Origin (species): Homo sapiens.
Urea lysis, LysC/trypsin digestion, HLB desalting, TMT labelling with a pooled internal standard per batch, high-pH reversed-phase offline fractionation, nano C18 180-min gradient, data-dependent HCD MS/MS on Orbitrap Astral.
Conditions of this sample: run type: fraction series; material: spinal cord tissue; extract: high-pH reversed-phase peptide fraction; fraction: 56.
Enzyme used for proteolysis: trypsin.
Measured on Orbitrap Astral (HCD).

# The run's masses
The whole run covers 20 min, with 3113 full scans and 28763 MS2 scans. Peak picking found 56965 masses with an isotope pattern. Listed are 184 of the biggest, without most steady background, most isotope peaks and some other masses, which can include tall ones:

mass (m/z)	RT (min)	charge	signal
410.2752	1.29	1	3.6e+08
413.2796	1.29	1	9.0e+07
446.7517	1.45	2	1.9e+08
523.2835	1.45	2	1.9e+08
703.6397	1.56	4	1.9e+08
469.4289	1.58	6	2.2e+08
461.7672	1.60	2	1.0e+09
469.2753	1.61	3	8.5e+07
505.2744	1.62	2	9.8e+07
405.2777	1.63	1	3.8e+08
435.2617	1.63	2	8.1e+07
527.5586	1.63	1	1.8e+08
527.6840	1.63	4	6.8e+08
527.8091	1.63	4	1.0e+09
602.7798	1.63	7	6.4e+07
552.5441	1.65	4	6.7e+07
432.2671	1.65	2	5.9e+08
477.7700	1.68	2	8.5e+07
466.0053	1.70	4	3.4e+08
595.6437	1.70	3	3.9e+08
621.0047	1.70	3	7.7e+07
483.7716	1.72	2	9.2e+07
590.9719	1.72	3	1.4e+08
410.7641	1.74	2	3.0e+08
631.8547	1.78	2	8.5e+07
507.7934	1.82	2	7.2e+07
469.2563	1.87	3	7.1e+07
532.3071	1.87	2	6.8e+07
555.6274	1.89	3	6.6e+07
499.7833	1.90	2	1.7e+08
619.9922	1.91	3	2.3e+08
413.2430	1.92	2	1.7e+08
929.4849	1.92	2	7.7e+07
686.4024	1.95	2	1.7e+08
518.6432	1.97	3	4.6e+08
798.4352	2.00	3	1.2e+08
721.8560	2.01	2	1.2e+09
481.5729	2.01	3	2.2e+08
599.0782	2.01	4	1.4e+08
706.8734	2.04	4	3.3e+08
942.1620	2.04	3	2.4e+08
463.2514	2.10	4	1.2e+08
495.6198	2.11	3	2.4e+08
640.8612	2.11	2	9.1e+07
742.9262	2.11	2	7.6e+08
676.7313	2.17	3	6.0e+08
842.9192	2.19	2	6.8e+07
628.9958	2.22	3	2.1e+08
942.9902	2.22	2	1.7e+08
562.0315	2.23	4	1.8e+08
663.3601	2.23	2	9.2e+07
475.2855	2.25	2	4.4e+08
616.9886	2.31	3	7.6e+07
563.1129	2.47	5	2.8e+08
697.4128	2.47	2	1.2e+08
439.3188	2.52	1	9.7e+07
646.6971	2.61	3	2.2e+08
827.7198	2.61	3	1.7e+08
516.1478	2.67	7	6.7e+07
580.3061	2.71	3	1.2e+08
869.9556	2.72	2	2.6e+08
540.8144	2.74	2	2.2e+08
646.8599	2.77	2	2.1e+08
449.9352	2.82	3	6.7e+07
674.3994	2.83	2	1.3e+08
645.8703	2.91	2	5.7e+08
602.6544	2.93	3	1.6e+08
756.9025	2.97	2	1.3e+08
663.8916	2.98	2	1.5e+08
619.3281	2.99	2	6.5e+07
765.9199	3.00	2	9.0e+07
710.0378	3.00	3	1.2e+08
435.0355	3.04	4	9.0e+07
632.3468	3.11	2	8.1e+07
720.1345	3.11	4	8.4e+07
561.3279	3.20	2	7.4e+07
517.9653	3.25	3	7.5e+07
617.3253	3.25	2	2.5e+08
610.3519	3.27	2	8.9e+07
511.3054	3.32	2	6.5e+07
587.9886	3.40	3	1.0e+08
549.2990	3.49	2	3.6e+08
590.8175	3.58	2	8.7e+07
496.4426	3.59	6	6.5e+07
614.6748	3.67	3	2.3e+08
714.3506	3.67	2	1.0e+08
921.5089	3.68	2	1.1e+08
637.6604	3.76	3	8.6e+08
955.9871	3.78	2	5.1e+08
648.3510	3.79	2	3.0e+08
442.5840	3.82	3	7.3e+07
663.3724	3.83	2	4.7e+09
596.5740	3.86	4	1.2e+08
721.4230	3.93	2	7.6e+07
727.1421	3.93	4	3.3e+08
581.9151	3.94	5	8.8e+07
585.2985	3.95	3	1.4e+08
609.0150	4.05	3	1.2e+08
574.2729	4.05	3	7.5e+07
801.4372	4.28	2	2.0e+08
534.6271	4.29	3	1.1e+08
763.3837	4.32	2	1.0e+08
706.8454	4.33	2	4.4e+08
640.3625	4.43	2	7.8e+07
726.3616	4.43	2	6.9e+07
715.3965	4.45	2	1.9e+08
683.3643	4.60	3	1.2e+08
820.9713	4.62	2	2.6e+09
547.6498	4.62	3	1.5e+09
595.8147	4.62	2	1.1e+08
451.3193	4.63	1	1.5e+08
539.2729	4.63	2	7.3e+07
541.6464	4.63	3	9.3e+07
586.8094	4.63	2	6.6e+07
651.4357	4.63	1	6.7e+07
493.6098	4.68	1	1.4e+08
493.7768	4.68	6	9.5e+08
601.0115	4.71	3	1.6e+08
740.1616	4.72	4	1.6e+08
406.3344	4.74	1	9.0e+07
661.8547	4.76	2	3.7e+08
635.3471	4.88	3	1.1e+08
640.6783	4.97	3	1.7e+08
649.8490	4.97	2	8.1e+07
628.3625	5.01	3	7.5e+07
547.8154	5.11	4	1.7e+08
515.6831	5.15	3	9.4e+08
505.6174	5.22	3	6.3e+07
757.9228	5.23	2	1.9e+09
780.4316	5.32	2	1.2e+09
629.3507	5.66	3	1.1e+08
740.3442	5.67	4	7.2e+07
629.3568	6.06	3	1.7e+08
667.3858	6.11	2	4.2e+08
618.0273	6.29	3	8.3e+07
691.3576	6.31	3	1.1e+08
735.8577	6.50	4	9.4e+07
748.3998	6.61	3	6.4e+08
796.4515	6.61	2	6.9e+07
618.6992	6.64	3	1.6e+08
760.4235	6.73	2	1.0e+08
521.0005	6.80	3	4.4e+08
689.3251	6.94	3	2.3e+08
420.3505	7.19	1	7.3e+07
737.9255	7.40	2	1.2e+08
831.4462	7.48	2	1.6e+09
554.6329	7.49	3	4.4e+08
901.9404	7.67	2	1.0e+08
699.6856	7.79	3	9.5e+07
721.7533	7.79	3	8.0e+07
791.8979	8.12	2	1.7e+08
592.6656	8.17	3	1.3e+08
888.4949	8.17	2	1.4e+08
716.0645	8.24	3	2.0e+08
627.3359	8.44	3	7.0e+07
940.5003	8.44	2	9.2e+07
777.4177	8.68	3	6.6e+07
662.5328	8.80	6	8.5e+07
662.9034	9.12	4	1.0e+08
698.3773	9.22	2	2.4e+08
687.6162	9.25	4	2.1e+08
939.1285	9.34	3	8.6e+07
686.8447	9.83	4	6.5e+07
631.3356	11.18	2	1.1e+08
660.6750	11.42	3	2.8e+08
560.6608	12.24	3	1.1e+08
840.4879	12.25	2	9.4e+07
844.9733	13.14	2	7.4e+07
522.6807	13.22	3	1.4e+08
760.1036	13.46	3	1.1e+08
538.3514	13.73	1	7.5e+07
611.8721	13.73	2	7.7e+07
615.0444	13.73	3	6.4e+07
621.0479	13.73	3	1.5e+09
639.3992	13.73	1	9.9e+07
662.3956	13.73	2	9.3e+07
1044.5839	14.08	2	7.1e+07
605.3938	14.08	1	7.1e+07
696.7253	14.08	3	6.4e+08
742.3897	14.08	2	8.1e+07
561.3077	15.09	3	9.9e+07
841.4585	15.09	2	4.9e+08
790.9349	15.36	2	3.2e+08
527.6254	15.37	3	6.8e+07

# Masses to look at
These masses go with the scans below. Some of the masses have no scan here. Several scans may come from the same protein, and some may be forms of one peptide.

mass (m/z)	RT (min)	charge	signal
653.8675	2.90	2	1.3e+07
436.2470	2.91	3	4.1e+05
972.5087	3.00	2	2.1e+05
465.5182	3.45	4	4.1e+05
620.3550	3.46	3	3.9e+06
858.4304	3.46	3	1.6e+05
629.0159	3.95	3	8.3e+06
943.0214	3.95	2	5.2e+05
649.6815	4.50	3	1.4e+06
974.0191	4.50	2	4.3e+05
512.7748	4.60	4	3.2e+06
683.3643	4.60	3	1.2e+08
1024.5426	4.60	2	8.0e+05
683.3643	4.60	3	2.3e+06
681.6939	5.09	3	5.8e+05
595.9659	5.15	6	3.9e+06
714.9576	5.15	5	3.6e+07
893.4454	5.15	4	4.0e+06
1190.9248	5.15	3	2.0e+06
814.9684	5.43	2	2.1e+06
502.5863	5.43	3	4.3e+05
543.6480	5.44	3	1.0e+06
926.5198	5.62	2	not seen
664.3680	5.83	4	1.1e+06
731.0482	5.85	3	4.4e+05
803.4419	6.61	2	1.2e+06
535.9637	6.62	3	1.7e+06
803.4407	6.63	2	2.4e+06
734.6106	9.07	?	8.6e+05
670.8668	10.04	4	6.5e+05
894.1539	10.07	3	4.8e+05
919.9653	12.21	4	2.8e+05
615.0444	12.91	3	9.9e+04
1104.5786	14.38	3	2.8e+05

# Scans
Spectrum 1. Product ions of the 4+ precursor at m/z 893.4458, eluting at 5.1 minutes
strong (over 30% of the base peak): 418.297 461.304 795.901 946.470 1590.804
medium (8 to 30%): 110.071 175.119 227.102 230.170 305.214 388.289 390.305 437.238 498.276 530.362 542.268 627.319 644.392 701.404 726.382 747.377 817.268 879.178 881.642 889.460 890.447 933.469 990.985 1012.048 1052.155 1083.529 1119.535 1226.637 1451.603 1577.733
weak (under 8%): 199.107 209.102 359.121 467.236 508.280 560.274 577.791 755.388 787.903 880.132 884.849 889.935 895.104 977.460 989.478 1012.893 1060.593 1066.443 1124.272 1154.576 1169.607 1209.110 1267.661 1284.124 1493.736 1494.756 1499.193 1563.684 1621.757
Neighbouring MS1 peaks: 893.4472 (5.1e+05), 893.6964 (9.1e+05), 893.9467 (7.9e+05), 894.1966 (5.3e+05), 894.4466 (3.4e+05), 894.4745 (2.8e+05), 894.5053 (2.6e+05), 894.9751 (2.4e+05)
Candidates, best first: {"(+304.21)-LPEC(+57.02)EADDGC(+57.02)PK(+304.21)PPEIAHGYVEHSVR": "99%"}
Source protein: Haptoglobin (HP, P00738)
Fragment matches: 175.119 is y1; 498.276 is y4; 627.319 is y5; 726.382 is y6; 889.460 is y7; 946.470 is y8; 1083.529 is y9; 542.268 is y9++; 1154.576 is y10; 577.791 is y10++; 1267.661 is y11; 1493.736 is y13; 747.377 is y13++; 1590.804 is y14; 795.901 is y14++; 1012.048 is y15++; 1060.593 is y16++; 1226.637 is y19++; 1284.124 is y20++; 418.297 is b1; 644.392 is b3; 933.469 is b5; 1119.535 is b7; 1451.603 is b10; 990.985 is b12++; 1209.110 is b16++; 390.305 is a1; 199.107 is internal-PE-CO; 209.102 is internal-AH; 227.102 is internal-PE; 359.121 is internal-ADDG; 437.238 is internal-PPEI; 530.362 is internal-PK(+304.21); 110.071 is Imm-H; 305.214 is intact tag

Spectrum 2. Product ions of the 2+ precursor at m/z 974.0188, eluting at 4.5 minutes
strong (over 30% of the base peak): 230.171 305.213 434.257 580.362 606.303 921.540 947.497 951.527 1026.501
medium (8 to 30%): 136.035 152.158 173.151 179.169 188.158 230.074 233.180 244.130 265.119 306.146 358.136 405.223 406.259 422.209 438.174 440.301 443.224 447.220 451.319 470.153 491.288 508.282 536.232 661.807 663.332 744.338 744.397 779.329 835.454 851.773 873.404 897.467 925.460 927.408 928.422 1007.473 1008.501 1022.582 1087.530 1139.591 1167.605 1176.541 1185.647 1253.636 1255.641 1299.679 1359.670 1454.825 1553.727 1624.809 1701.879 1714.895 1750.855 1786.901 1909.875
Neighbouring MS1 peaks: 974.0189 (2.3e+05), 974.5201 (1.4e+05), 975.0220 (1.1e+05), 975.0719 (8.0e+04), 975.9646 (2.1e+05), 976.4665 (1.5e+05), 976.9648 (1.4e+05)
Candidates, best first: {"(+304.21)-EGDGVYTLNNEK(+304.21)": "99%"}
Source protein: Haptoglobin (HP, P00738)
Fragment matches: 451.319 is y1; 580.362 is y2; 921.540 is y5; 1022.582 is y6; 1185.647 is y7; 434.257 is b1; 491.288 is b2; 606.303 is b3; 663.332 is b4; 925.460 is b6; 1026.501 is b7; 1139.591 is b8; 1253.636 is b9; 744.397 is b5-H2O; 1008.501 is b7-H2O; 406.259 is a1; 897.467 is a6; 358.136 is internal-NNE; 443.224 is internal-TLNN; 305.213 is intact tag

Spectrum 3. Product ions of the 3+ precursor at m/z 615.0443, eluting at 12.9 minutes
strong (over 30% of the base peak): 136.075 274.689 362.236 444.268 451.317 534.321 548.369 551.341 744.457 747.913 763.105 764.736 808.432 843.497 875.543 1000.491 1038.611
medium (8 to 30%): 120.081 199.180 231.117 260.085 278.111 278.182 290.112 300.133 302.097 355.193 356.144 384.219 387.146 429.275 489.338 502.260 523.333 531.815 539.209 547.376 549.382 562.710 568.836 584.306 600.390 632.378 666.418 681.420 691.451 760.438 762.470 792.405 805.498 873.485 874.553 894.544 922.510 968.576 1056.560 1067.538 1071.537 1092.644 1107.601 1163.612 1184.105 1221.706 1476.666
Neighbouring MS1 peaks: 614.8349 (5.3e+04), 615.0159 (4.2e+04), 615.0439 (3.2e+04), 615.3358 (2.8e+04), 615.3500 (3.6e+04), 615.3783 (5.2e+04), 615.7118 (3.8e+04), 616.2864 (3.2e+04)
Candidates, best first: {"(+304.21)-GLSSLLYGSIPK(+304.21)": "98%"}
Source protein: Tricarboxylate transport protein, mitochondrial (SLC25A1, P53007)
Fragment matches: 451.317 is y1; 548.369 is y2; 274.689 is y2++; 805.498 is y5; 968.576 is y6; 362.236 is b1; 762.470 is b5; 875.543 is b6; 1038.611 is b7; 632.378 is y9-H2O++; 744.457 is b5-H2O; 136.075 is Imm-Y

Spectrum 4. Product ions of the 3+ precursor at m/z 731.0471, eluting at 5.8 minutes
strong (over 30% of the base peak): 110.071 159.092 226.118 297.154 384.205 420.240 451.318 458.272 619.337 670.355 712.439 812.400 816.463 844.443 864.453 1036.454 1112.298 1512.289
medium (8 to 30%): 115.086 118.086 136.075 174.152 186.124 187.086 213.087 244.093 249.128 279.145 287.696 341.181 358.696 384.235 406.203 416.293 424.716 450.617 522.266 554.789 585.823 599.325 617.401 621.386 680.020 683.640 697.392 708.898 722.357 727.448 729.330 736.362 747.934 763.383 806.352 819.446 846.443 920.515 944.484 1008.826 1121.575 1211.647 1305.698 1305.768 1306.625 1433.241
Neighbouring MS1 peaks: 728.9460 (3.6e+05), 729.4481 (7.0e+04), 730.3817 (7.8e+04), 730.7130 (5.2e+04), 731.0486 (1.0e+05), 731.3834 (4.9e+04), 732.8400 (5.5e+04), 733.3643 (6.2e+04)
Candidates, best first: {"(+304.21)-QADPQPQAWPPPDSPVR as its M+1 isotope": "99%"}
Source protein: KN motif and ankyrin repeat domain-containing protein 2 (KANK2, Q63ZY3)
Fragment matches: 186.124 is y3++; 458.272 is y4; 670.355 is y6; 384.205 is y7++; 864.453 is y8; 1121.575 is y10; 619.337 is b3; 844.443 is b5; 846.443 is y8-H2O; 297.154 is internal-PQA; 522.266 is internal-PQPQA; 159.092 is Imm-W

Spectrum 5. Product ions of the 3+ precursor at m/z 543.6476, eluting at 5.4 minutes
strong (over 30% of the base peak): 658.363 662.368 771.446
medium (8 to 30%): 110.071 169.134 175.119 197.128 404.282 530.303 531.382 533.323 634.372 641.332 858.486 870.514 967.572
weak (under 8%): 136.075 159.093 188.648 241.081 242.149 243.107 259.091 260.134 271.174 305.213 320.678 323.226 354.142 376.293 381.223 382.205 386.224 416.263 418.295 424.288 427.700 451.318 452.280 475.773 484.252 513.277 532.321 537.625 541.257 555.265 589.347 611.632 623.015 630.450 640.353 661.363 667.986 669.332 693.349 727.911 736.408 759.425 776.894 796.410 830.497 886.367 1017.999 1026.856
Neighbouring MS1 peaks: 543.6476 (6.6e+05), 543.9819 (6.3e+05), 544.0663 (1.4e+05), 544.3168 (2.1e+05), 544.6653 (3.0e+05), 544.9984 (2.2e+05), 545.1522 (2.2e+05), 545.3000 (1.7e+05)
Candidates, best first: {"(+304.21)-VEEPVLQNQIR": "99%"}
Source protein: Arf-GAP with GTPase, ANK repeat and PH domain-containing protein 1 (AGAP1, Q9UPQ3)
Fragment matches: 175.119 is y1; 416.263 is y3; 530.303 is y4; 658.363 is y5; 771.446 is y6; 386.224 is y6++; 870.514 is y7; 967.572 is y8; 404.282 is b1; 533.323 is b2; 662.368 is b3; 759.425 is b4; 858.486 is b5; 271.174 is y2-NH3; 513.277 is y4-NH3; 641.332 is y5-NH3; 475.773 is y8-NH3++; 634.372 is a3; 830.497 is a5; 169.134 is internal-PV-CO; 197.128 is internal-PV; 241.081 is internal-EE-H2O; 242.149 is internal-LQ; 243.107 is internal-QN; 259.091 is internal-EE; 484.252 is internal-LQNQ; 305.213 is intact tag

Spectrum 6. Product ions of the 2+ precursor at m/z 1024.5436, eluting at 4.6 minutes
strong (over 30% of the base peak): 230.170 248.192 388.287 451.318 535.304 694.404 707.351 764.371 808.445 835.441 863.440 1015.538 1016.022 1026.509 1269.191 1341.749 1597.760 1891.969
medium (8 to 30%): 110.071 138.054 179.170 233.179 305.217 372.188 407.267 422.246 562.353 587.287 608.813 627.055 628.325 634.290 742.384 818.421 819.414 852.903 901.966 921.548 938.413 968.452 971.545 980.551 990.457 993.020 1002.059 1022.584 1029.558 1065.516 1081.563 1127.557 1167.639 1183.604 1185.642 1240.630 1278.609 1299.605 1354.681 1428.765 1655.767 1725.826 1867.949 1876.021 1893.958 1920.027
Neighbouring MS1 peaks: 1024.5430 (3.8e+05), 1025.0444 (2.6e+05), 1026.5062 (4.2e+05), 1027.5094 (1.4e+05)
Relative to scan 2, the neutral mass is about 101.05 Da heavier. The peaks in common include that scan's y1, y6 and y7. Shifted by that mass: scan 2's b1 to 535.304 (b2 here), b3 to 707.351 (b4 here), b4 to 764.371 (b5 here), b6 to 1026.509 (b7 here), b7 to 1127.557 (b8 here).
Candidates, best first: {"(+304.21)-TEGDGVYTLNNEK(+304.21)": "99%"}
Source protein: Haptoglobin (HP, P00738)
Fragment matches: 451.318 is y1; 694.404 is y3; 808.445 is y4; 1022.584 is y6; 1185.642 is y7; 1341.749 is y9; 535.304 is b2; 707.351 is b4; 764.371 is b5; 863.440 is b6; 1026.509 is b7; 1127.557 is b8; 1240.630 is b9; 1354.681 is b10; 1597.760 is b12; 562.353 is y2-H2O; 1167.639 is y7-H2O; 835.441 is a6; 1015.538 is precursor-H2O++; 1016.022 is precursor-NH3++

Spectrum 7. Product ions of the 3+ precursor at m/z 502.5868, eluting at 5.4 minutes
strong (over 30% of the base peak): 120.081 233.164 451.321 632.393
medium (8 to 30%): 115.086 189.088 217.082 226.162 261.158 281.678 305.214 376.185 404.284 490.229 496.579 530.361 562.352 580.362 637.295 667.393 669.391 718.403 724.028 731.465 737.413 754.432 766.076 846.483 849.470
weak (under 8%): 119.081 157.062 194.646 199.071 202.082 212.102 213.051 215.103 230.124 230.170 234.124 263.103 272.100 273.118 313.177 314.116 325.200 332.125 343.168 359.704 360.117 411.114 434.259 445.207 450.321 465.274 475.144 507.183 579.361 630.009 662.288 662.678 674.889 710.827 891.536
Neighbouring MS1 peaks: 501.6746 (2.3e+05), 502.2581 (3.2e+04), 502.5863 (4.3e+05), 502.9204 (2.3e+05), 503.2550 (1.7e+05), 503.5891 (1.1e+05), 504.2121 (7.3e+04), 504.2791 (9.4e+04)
Candidates, best first: {"FLDNFDSSEK(+304.21)": "99%"}
Source protein: Calcyphosin (CAPS, Q13938)
Fragment matches: 451.321 is y1; 226.162 is y1++; 580.362 is y2; 667.393 is y3; 754.432 is y4; 261.158 is b2; 376.185 is b3; 490.229 is b4; 637.295 is b5; 562.352 is y2-H2O; 281.678 is y2-H2O++; 233.164 is a2; 496.579 is precursor-H2O+++; 189.088 is internal-SE-CO; 199.071 is internal-SE-H2O; 217.082 is internal-SE; 263.103 is internal-FD; 120.081 is Imm-F; 305.214 is intact tag

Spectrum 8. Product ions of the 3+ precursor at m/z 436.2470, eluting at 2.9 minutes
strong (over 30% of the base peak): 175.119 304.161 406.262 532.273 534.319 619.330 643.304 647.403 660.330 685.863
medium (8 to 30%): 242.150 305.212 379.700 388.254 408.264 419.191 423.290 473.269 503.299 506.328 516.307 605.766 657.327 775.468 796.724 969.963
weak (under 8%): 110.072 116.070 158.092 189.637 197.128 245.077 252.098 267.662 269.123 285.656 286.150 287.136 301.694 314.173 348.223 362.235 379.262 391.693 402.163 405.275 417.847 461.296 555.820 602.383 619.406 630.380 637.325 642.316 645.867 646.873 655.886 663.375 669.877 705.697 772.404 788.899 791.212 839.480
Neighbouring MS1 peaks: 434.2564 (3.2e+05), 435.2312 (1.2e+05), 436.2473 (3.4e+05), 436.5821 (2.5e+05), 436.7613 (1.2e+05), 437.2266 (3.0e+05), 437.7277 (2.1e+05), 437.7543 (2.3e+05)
Candidates, best first: {"(+304.21)-TQLQLDER": "99%"}
Source protein: Tricarboxylate transport protein, mitochondrial (SLC25A1, P53007)
Fragment matches: 175.119 is y1; 304.161 is y2; 419.191 is y3; 532.273 is y4; 660.330 is y5; 406.262 is b1; 534.319 is b2; 647.403 is b3; 775.468 is b4; 158.092 is y1-NH3; 286.150 is y2-H2O; 287.136 is y2-NH3; 402.163 is y3-NH3; 642.316 is y5-H2O; 643.304 is y5-NH3; 516.307 is b2-H2O; 630.380 is b3-NH3; 506.328 is a2; 619.406 is a3; 242.150 is internal-QL; 245.077 is internal-DE; 305.212 is intact tag

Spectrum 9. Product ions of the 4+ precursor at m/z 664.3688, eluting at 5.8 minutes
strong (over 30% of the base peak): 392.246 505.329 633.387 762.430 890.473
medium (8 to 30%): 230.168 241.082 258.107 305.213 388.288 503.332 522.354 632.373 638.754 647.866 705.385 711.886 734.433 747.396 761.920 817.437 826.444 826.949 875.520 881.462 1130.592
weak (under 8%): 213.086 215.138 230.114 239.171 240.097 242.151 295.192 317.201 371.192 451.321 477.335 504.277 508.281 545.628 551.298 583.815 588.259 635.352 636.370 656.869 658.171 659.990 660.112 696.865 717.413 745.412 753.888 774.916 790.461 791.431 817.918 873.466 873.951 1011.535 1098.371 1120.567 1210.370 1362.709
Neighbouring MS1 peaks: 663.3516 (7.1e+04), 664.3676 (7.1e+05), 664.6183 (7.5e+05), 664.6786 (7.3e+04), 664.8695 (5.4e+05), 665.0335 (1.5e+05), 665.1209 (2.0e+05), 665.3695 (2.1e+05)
Candidates, best first: {"(+304.21)-SLQEAN(+0.98)AEK(+304.21)VTQEIVTER": "20%", "(+304.21)-SLQEANAEK(+304.21)VTQ(+0.98)EIVTER": "15%"}
Source protein: Desmoglein-2 (DSG2, Q14126), if the peptide is right
Fragment matches for the first candidate: 504.277 is y4; 1011.535 is y15++; 392.246 is b1; 505.329 is b2; 633.387 is b3; 762.430 is b4; 477.335 is a2; 734.433 is a4; 660.112 is precursor-NH3++++; 258.107 is internal-AN(+0.98)A; 371.192 is internal-LQE; 305.213 is intact tag

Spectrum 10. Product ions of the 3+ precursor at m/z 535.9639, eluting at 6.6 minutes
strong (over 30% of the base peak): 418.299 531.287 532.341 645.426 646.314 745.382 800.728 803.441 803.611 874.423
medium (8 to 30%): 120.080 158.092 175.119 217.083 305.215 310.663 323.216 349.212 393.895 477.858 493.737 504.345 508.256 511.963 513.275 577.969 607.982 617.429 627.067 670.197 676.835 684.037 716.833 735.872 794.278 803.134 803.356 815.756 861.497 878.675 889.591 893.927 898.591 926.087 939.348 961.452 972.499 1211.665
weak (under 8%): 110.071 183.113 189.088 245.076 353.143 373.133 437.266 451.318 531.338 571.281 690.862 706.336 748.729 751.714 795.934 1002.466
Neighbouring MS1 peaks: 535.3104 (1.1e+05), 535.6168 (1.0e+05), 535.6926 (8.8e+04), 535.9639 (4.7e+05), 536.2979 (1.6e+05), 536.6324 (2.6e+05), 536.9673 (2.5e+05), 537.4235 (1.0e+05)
Candidates, best first: {"(+304.21)-LNISEVDEQVR": "99%"}
Source protein: AMP deaminase 3 (AMPD3, Q01432)
Fragment matches: 175.119 is y1; 531.287 is y4; 646.314 is y5; 745.382 is y6; 874.423 is y7; 961.452 is y8; 418.299 is b1; 532.341 is b2; 645.426 is b3; 861.497 is b5; 158.092 is y1-NH3; 513.275 is y4-H2O; 504.345 is a2; 617.429 is a3; 803.441 is precursor++; 189.088 is internal-SE-CO; 217.083 is internal-SE; 245.076 is internal-DE; 373.133 is internal-DEQ; 305.215 is intact tag

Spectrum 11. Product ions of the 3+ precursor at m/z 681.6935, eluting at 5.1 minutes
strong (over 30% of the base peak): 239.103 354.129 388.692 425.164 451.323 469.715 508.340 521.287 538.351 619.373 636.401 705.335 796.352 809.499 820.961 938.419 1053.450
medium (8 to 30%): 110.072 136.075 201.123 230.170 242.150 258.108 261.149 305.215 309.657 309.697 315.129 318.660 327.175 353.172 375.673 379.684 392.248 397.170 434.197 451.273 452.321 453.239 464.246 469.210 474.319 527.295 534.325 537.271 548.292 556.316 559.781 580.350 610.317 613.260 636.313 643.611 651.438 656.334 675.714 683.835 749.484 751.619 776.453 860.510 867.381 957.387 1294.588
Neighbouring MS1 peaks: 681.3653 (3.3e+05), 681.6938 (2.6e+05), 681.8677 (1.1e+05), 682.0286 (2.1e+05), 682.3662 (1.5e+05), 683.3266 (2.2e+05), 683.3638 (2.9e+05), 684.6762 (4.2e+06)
Candidates, best first: {"(+304.21)-SEDC(+57.02)AADLQLQGK(+304.21)": "99%"}
Source protein: Integrin alpha-9 (ITGA9, Q13797)
Fragment matches: 451.323 is y1; 508.340 is y2; 636.401 is y3; 749.484 is y4; 392.248 is b1; 521.287 is b2; 636.313 is b3; 796.352 is b4; 867.381 is b5; 938.419 is b6; 1053.450 is b7; 1294.588 is b9; 619.373 is y3-NH3; 860.510 is y5-NH3; 258.108 is internal-AAD; 305.215 is intact tag

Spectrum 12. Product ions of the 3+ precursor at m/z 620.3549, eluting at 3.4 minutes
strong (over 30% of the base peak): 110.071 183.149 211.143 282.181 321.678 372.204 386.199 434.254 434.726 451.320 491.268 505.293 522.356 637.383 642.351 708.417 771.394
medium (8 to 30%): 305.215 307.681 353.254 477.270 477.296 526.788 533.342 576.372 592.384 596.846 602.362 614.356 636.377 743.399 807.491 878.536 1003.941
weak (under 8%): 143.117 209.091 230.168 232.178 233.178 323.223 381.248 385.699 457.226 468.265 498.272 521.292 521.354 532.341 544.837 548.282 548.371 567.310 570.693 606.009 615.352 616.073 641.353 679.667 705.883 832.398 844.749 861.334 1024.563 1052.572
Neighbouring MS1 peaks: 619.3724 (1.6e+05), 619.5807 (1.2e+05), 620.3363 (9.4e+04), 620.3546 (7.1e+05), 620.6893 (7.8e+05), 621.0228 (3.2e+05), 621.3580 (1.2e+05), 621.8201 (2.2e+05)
Candidates, best first: {"(+304.21)-EAHEPLAVADAK(+304.21)": "99%"}
Source protein: Nucleolar protein 58 (NOP58, Q9Y2X3)
Fragment matches: 451.320 is y1; 522.356 is y2; 637.383 is y3; 708.417 is y4; 807.491 is y5; 878.536 is y6; 544.837 is y8++; 434.254 is b1; 505.293 is b2; 642.351 is b3; 321.678 is b3++; 771.394 is b4; 386.199 is b4++; 434.726 is b5++; 491.268 is b6++; 1052.572 is b7; 526.788 is b7++; 567.310 is b8-H2O++; 477.296 is a2; 743.399 is a4; 614.356 is precursor-H2O+++; 183.149 is internal-PL-CO; 211.143 is internal-PL; 282.181 is internal-PLA; 381.248 is internal-PLAV; 110.071 is Imm-H; 305.215 is intact tag

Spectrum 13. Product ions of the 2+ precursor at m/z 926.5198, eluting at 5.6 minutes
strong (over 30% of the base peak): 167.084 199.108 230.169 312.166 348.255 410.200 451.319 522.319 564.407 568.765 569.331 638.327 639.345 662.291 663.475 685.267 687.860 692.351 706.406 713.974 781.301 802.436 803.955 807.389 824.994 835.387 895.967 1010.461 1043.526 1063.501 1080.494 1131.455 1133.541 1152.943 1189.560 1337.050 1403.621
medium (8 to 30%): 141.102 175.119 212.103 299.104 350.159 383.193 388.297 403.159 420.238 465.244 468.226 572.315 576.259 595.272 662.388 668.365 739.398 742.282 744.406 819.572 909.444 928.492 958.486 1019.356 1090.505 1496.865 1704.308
Candidates, best first: {"(+304.21)-SGNEDPEGVVLK(+304.21)": "99%"}
Source protein: Epithelial discoidin domain-containing receptor 1 (DDR1, Q08345)
Fragment matches: 451.319 is y1; 564.407 is y2; 663.475 is y3; 819.572 is y5; 692.351 is b4; 807.389 is b5; 1090.505 is b8; 1189.560 is b9

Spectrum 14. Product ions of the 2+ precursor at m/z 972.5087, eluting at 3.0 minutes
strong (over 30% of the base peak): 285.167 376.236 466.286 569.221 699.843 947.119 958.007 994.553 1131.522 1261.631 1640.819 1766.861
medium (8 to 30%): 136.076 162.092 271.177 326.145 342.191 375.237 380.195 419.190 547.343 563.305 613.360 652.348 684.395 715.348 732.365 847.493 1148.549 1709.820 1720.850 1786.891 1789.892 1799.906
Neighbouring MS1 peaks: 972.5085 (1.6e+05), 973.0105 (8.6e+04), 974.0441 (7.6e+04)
Candidates, best first: {"(+304.21)-LEHLQSAENQDSLR": "90%"}
Source protein: Stonin-1 (STON1, Q9Y6Q2)
Fragment matches: 375.237 is y3; 732.365 is y6; 547.343 is b2; 684.395 is b3; 271.177 is y2-NH3; 715.348 is y6-NH3; 994.553 is b6-H2O

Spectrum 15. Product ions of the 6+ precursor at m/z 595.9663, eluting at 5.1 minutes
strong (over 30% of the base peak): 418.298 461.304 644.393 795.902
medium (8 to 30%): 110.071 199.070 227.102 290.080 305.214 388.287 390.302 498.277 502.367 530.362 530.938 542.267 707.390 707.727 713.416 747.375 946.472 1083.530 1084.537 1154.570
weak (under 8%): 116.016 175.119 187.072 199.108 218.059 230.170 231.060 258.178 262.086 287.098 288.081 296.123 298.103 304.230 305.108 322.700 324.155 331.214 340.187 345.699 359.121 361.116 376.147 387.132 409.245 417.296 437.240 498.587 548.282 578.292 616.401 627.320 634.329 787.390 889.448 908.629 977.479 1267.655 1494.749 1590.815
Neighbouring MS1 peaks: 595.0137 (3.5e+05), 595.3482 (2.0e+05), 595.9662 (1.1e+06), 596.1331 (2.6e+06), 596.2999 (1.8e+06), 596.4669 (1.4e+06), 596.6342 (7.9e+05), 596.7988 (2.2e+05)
The same neutral mass as scan 1, at another charge and at about the same time. The peaks in common include that scan's y7, y8, y9, y9++, y10, y11, y13++ and y14++.
Candidates, best first: {"(+304.21)-LPEC(+57.02)EADDGC(+57.02)PK(+304.21)PPEIAHGYVEHSVR": "99%"}
Source protein: Haptoglobin (HP, P00738)
Fragment matches: 175.119 is y1; 498.277 is y4; 627.320 is y5; 889.448 is y7; 946.472 is y8; 1083.530 is y9; 542.267 is y9++; 1154.570 is y10; 1267.655 is y11; 634.329 is y11++; 747.375 is y13++; 498.587 is y13+++; 795.902 is y14++; 530.938 is y14+++; 707.390 is y16+++; 418.298 is b1; 644.393 is b3; 787.390 is y14-NH3++; 390.302 is a1; 616.401 is a3; 187.072 is internal-AD; 199.108 is internal-PE-CO; 218.059 is internal-GC(+57.02); 227.102 is internal-PE; 231.060 is internal-DD; 262.086 is internal-EC(+57.02)-CO; 288.081 is internal-DDG; 290.080 is internal-EC(+57.02); 324.155 is internal-PPE; 340.187 is internal-PEI; 359.121 is internal-ADDG; 361.116 is internal-C(+57.02)EA; 387.132 is internal-PEC(+57.02); 437.240 is internal-PPEI; 502.367 is internal-PK(+304.21)-CO; 530.362 is internal-PK(+304.21); 548.282 is internal-PEIAH; 110.071 is Imm-H; 305.214 is intact tag; 1084.537 is y9 isotope

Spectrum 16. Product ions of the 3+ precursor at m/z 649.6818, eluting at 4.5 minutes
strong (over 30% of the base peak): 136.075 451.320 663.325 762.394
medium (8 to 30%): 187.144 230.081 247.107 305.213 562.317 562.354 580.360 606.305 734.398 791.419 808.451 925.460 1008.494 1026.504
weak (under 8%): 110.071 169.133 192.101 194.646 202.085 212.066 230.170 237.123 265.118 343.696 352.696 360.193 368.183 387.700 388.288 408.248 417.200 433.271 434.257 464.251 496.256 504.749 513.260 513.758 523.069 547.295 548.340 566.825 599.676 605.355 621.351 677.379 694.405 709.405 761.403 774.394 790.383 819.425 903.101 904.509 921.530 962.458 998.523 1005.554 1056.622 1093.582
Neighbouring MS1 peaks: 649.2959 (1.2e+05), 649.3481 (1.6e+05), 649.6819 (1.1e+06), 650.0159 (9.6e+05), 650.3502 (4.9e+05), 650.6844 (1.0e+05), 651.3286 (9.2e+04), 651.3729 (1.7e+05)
The same neutral mass as scan 2, in a different charge state and at about the same time. The peaks in common include that scan's b1, b3, b4, b6, b7, y1, y2 and y5.
Candidates, best first: {"(+304.21)-EGDGVYTLNNEK(+304.21)": "99%"}
Source protein: Haptoglobin (HP, P00738)
Fragment matches: 451.320 is y1; 580.360 is y2; 694.405 is y3; 808.451 is y4; 921.530 is y5; 434.257 is b1; 606.305 is b3; 663.325 is b4; 762.394 is b5; 925.460 is b6; 1026.504 is b7; 562.354 is y2-H2O; 677.379 is y3-NH3; 791.419 is y4-NH3; 904.509 is y5-NH3; 1005.554 is y6-NH3; 1008.494 is b7-H2O; 734.398 is a5; 237.123 is internal-YT-CO; 247.107 is internal-YT-H2O; 265.118 is internal-YT; 136.075 is Imm-Y; 305.213 is intact tag

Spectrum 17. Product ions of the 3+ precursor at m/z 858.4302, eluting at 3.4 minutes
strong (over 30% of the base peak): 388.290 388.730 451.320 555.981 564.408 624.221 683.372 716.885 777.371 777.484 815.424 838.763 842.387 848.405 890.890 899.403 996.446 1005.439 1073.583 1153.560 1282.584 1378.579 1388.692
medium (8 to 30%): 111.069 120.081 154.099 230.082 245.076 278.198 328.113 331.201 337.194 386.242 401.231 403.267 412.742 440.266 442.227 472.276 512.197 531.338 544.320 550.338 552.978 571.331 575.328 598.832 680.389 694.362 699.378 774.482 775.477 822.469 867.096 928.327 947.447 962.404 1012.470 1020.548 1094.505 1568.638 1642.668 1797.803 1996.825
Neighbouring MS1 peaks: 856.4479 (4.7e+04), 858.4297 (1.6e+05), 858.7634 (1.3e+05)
Candidates, best first: {"(+304.21)-MRPYQSNQEDEDPDIK(+304.21)": "90%"}
Source protein: Ras-specific guanine nucleotide-releasing factor 2 (RASGRF2, O14827)
Fragment matches: 451.320 is y1; 564.408 is y2; 1020.548 is y6; 777.371 is b10++; 1797.803 is b12; 899.403 is b12++; 1005.439 is b14++; 575.328 is b2-NH3; 890.890 is b12-NH3++; 996.446 is b14-H2O++; 328.113 is internal-DPD

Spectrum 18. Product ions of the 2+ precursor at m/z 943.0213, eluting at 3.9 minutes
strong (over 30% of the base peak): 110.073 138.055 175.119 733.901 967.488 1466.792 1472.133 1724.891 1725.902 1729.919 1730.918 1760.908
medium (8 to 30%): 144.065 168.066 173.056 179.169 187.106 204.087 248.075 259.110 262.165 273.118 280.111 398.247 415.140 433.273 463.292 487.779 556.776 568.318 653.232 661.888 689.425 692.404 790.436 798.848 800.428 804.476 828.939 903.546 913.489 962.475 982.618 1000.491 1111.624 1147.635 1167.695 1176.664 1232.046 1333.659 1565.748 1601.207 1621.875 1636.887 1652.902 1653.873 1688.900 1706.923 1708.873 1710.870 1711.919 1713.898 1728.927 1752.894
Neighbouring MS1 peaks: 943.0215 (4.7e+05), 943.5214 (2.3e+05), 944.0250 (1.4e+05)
Candidates, best first: {"(+304.21)-DK(+304.21)EEIVIC(+57.02)DR": "60%"}
Source protein: Ubiquilin-4 (UBQLN4, Q9NRR5), if the peptide is right
Fragment matches: 175.119 is y1; 661.888 is b6++; 273.118 is y2-NH3

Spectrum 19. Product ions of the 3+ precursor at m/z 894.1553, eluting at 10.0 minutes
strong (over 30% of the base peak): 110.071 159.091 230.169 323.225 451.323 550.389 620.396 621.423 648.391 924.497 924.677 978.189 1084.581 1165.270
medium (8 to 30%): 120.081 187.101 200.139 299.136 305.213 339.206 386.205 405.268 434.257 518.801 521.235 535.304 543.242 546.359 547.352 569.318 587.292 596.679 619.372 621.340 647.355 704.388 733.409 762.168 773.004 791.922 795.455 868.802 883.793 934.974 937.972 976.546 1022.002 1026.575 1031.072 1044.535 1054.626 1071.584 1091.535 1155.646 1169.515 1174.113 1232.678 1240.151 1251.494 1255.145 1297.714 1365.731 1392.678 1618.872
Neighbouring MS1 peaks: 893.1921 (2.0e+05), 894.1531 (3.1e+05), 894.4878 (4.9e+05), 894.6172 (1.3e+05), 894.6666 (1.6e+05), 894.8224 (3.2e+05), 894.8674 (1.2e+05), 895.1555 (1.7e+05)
Candidates, best first: {"(+304.21)-ETIFELEDEVEQHRAVK(+304.21)": "98%"}
Source protein: Cytospin-A (SPECC1L, Q69YQ0)
Fragment matches: 451.323 is y1; 550.389 is y2; 621.423 is y3; 434.257 is b1; 535.304 is b2; 648.391 is b3; 795.455 is b4; 924.497 is b5; 934.974 is y13-NH3++; 1392.678 is b9-H2O; 1022.002 is b14-NH3++; 620.396 is a3; 110.071 is Imm-H; 120.081 is Imm-F; 305.213 is intact tag

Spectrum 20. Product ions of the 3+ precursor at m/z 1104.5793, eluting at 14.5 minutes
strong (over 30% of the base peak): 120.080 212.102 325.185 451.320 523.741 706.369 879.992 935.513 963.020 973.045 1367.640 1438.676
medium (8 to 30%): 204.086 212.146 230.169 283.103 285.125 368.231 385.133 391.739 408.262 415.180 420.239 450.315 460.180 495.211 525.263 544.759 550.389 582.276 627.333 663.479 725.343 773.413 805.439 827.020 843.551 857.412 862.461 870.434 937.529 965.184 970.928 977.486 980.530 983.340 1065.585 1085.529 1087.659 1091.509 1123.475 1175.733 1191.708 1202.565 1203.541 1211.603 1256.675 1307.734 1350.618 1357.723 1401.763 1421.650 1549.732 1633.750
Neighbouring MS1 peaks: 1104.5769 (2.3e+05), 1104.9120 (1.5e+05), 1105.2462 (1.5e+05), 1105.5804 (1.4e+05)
Candidates, best first: {"(+304.21)-DATNVGDEGGFAPNILEN(+0.98)SEALELVK(+304.21)": "75%"}
Source protein: Gamma-enolase (ENO2, P09104), if the peptide is right
Fragment matches: 451.320 is y1; 550.389 is y2; 663.479 is y3; 1307.734 is y9; 937.529 is y14++; 973.045 is y15++; 420.239 is b1; 706.369 is b4; 805.439 is b5; 862.461 is b6; 977.486 is b7; 1367.640 is b11; 1438.676 is b12; 1087.659 is y7-H2O; 879.992 is y13-H2O++; 1202.565 is b10-H2O; 1203.541 is b10-NH3; 1350.618 is b11-NH3; 1421.650 is b12-NH3; 212.102 is internal-PN; 325.185 is internal-PNI; 120.080 is Imm-F

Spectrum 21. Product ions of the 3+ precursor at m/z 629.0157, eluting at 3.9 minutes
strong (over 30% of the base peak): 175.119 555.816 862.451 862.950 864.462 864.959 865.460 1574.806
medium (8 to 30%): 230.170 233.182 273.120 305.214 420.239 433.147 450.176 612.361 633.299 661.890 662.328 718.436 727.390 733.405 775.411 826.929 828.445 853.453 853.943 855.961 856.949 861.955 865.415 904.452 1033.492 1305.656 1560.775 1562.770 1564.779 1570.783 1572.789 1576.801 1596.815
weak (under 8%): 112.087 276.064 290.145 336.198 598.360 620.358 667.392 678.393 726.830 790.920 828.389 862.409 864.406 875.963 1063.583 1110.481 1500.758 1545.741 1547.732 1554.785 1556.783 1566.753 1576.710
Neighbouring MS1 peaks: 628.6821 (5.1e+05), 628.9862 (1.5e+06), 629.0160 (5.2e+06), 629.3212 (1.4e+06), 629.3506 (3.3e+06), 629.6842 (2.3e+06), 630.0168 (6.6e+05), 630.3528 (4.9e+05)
Candidates, best first: {"(+304.21)-DK(+304.21)EEIVIC(+57.02)DR": "99%"}
Source protein: Ubiquilin-4 (UBQLN4, Q9NRR5)
Fragment matches: 175.119 is y1; 290.145 is y2; 450.176 is y3; 662.328 is y5; 775.411 is y6; 904.452 is y7; 1033.492 is y8; 733.405 is y9++; 420.239 is b1; 555.816 is b4++; 612.361 is b5++; 661.890 is b6++; 718.436 is b7++; 855.961 is b9++; 273.120 is y2-NH3; 433.147 is y3-NH3; 112.087 is Imm-R-NH3; 305.214 is intact tag

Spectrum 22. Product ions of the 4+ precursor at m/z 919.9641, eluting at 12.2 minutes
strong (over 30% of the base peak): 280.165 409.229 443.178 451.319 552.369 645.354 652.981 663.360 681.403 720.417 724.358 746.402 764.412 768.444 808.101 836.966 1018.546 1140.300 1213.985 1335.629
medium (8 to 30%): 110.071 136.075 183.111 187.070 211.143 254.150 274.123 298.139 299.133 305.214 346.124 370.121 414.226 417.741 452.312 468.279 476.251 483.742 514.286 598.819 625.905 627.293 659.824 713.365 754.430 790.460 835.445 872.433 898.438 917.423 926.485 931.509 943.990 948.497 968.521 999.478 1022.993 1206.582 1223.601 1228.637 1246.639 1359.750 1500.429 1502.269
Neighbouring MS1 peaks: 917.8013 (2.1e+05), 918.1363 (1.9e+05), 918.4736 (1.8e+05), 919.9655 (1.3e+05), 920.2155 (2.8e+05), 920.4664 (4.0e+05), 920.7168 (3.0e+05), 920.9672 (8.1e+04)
Candidates, best first: {"(+304.21)-EQTTPSEEEQPISVNAC(+57.02)LIDISYSETK(+304.21)": "99%"}
Source protein: Rho GTPase-activating protein 21 (ARHGAP21, Q5T5U3)
Fragment matches: 451.319 is y1; 552.369 is y2; 681.403 is y3; 768.444 is y4; 931.509 is y5; 1018.546 is y6; 1246.639 is y8; 1359.750 is y9; 663.360 is b3; 764.412 is b4; 948.497 is b6; 1206.582 is b8; 1335.629 is b9; 1228.637 is y8-H2O; 645.354 is b3-H2O; 746.402 is b4-H2O; 211.143 is internal-PI; 274.123 is internal-C(+57.02)L; 346.124 is internal-SEE; 443.178 is internal-PSEE; 136.075 is Imm-Y; 305.214 is intact tag

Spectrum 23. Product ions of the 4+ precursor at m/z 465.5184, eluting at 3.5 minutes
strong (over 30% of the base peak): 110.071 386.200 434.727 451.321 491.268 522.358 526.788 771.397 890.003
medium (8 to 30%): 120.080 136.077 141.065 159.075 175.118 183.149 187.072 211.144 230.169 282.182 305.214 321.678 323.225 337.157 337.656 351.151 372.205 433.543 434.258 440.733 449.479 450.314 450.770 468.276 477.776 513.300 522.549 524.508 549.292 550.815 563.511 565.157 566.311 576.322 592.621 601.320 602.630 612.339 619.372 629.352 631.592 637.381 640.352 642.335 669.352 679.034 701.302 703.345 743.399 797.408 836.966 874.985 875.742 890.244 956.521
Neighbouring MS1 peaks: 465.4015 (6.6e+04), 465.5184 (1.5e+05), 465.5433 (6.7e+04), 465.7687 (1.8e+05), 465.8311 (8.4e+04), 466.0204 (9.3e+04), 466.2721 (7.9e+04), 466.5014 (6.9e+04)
The same neutral mass as scan 12, in a different charge state and at about the same time. The peaks in common include that scan's b4, b4++, b5++, b6++, b7++, y1, y2 and y3.
Candidates, best first: {"(+304.21)-EAHEPLAVADAK(+304.21)": "99%"}
Source protein: Nucleolar protein 58 (NOP58, Q9Y2X3)
Fragment matches: 451.321 is y1; 522.358 is y2; 637.381 is y3; 434.258 is b1; 321.678 is b3++; 771.397 is b4; 386.200 is b4++; 434.727 is b5++; 491.268 is b6++; 526.788 is b7++; 576.322 is b8++; 669.352 is b10++; 619.372 is y3-H2O; 743.399 is a4; 159.075 is internal-AD-CO; 183.149 is internal-PL-CO; 187.072 is internal-AD; 211.144 is internal-PL; 282.182 is internal-PLA; 110.071 is Imm-H; 305.214 is intact tag

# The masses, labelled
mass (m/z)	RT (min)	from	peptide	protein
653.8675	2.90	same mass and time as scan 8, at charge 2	(+304.21)-TQLQLDER	SLC25A1
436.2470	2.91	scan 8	(+304.21)-TQLQLDER	SLC25A1
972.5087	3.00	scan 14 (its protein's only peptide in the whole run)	(+304.21)-LEHLQSAENQDSLR	STON1 (rests on one peptide)
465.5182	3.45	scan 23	(+304.21)-EAHEPLAVADAK(+304.21)	NOP58
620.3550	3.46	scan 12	(+304.21)-EAHEPLAVADAK(+304.21)	NOP58
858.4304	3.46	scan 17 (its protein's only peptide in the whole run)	(+304.21)-MRPYQSNQEDEDPDIK(+304.21)	RASGRF2 (rests on one peptide)
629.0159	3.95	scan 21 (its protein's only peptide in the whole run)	(+304.21)-DK(+304.21)EEIVIC(+57.02)DR	UBQLN4 (rests on one peptide)
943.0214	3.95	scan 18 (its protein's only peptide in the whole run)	(+304.21)-DK(+304.21)EEIVIC(+57.02)DR (uncertain)	UBQLN4, if the peptide is right (rests on one peptide)
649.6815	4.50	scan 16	(+304.21)-EGDGVYTLNNEK(+304.21)	HP
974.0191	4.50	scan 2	(+304.21)-EGDGVYTLNNEK(+304.21)	HP
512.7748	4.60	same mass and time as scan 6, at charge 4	(+304.21)-TEGDGVYTLNNEK(+304.21)	HP
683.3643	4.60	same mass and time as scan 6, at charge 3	(+304.21)-TEGDGVYTLNNEK(+304.21)	HP
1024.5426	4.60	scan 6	(+304.21)-TEGDGVYTLNNEK(+304.21)	HP
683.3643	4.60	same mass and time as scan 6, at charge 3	(+304.21)-TEGDGVYTLNNEK(+304.21)	HP
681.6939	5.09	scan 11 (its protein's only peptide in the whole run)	(+304.21)-SEDC(+57.02)AADLQLQGK(+304.21)	ITGA9 (rests on one peptide)
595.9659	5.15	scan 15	(+304.21)-LPEC(+57.02)EADDGC(+57.02)PK(+304.21)PPEIAHGYVEHSVR	HP
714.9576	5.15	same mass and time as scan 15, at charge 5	(+304.21)-LPEC(+57.02)EADDGC(+57.02)PK(+304.21)PPEIAHGYVEHSVR	HP
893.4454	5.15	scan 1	(+304.21)-LPEC(+57.02)EADDGC(+57.02)PK(+304.21)PPEIAHGYVEHSVR	HP
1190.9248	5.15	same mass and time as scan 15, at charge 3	(+304.21)-LPEC(+57.02)EADDGC(+57.02)PK(+304.21)PPEIAHGYVEHSVR	HP
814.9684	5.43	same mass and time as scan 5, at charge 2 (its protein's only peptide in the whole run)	(+304.21)-VEEPVLQNQIR	AGAP1 (rests on one peptide)
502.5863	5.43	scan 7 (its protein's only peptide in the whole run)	FLDNFDSSEK(+304.21)	CAPS (rests on one peptide)
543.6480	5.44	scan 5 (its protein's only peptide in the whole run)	(+304.21)-VEEPVLQNQIR	AGAP1 (rests on one peptide)
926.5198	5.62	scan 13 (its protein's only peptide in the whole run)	(+304.21)-SGNEDPEGVVLK(+304.21)	DDR1 (rests on one peptide)
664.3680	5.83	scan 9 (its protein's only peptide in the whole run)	(+304.21)-SLQEAN(+0.98)AEK(+304.21)VTQEIVTER (only a guess)	DSG2, if the peptide is right (rests on one peptide)
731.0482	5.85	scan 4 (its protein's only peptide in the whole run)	(+304.21)-QADPQPQAWPPPDSPVR as its M+1 isotope	KANK2 (rests on one peptide)
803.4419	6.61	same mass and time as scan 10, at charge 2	(+304.21)-LNISEVDEQVR	AMPD3
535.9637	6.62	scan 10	(+304.21)-LNISEVDEQVR	AMPD3
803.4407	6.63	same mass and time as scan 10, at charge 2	(+304.21)-LNISEVDEQVR	AMPD3
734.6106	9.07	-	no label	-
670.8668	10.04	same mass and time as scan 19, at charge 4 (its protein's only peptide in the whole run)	(+304.21)-ETIFELEDEVEQHRAVK(+304.21)	SPECC1L (rests on one peptide)
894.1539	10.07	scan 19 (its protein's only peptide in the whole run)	(+304.21)-ETIFELEDEVEQHRAVK(+304.21)	SPECC1L (rests on one peptide)
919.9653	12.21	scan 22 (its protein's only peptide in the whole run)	(+304.21)-EQTTPSEEEQPISVNAC(+57.02)LIDISYSETK(+304.21)	ARHGAP21 (rests on one peptide)
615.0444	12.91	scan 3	(+304.21)-GLSSLLYGSIPK(+304.21)	SLC25A1
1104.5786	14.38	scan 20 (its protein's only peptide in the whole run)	(+304.21)-DATNVGDEGGFAPNILEN(+0.98)SEALELVK(+304.21) (uncertain)	ENO2, if the peptide is right (rests on one peptide)

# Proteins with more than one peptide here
- Scans 1, 2, 6, 15 and 16: 3 peptides of Haptoglobin (HP, P00738). These scans cover residues 83-108 and 119-131 of its 406 residues.
- Scans 3 and 8: 2 peptides of Tricarboxylate transport protein, mitochondrial (SLC25A1, P53007). These scans cover residues 51-58 and 86-97 of its 311 residues.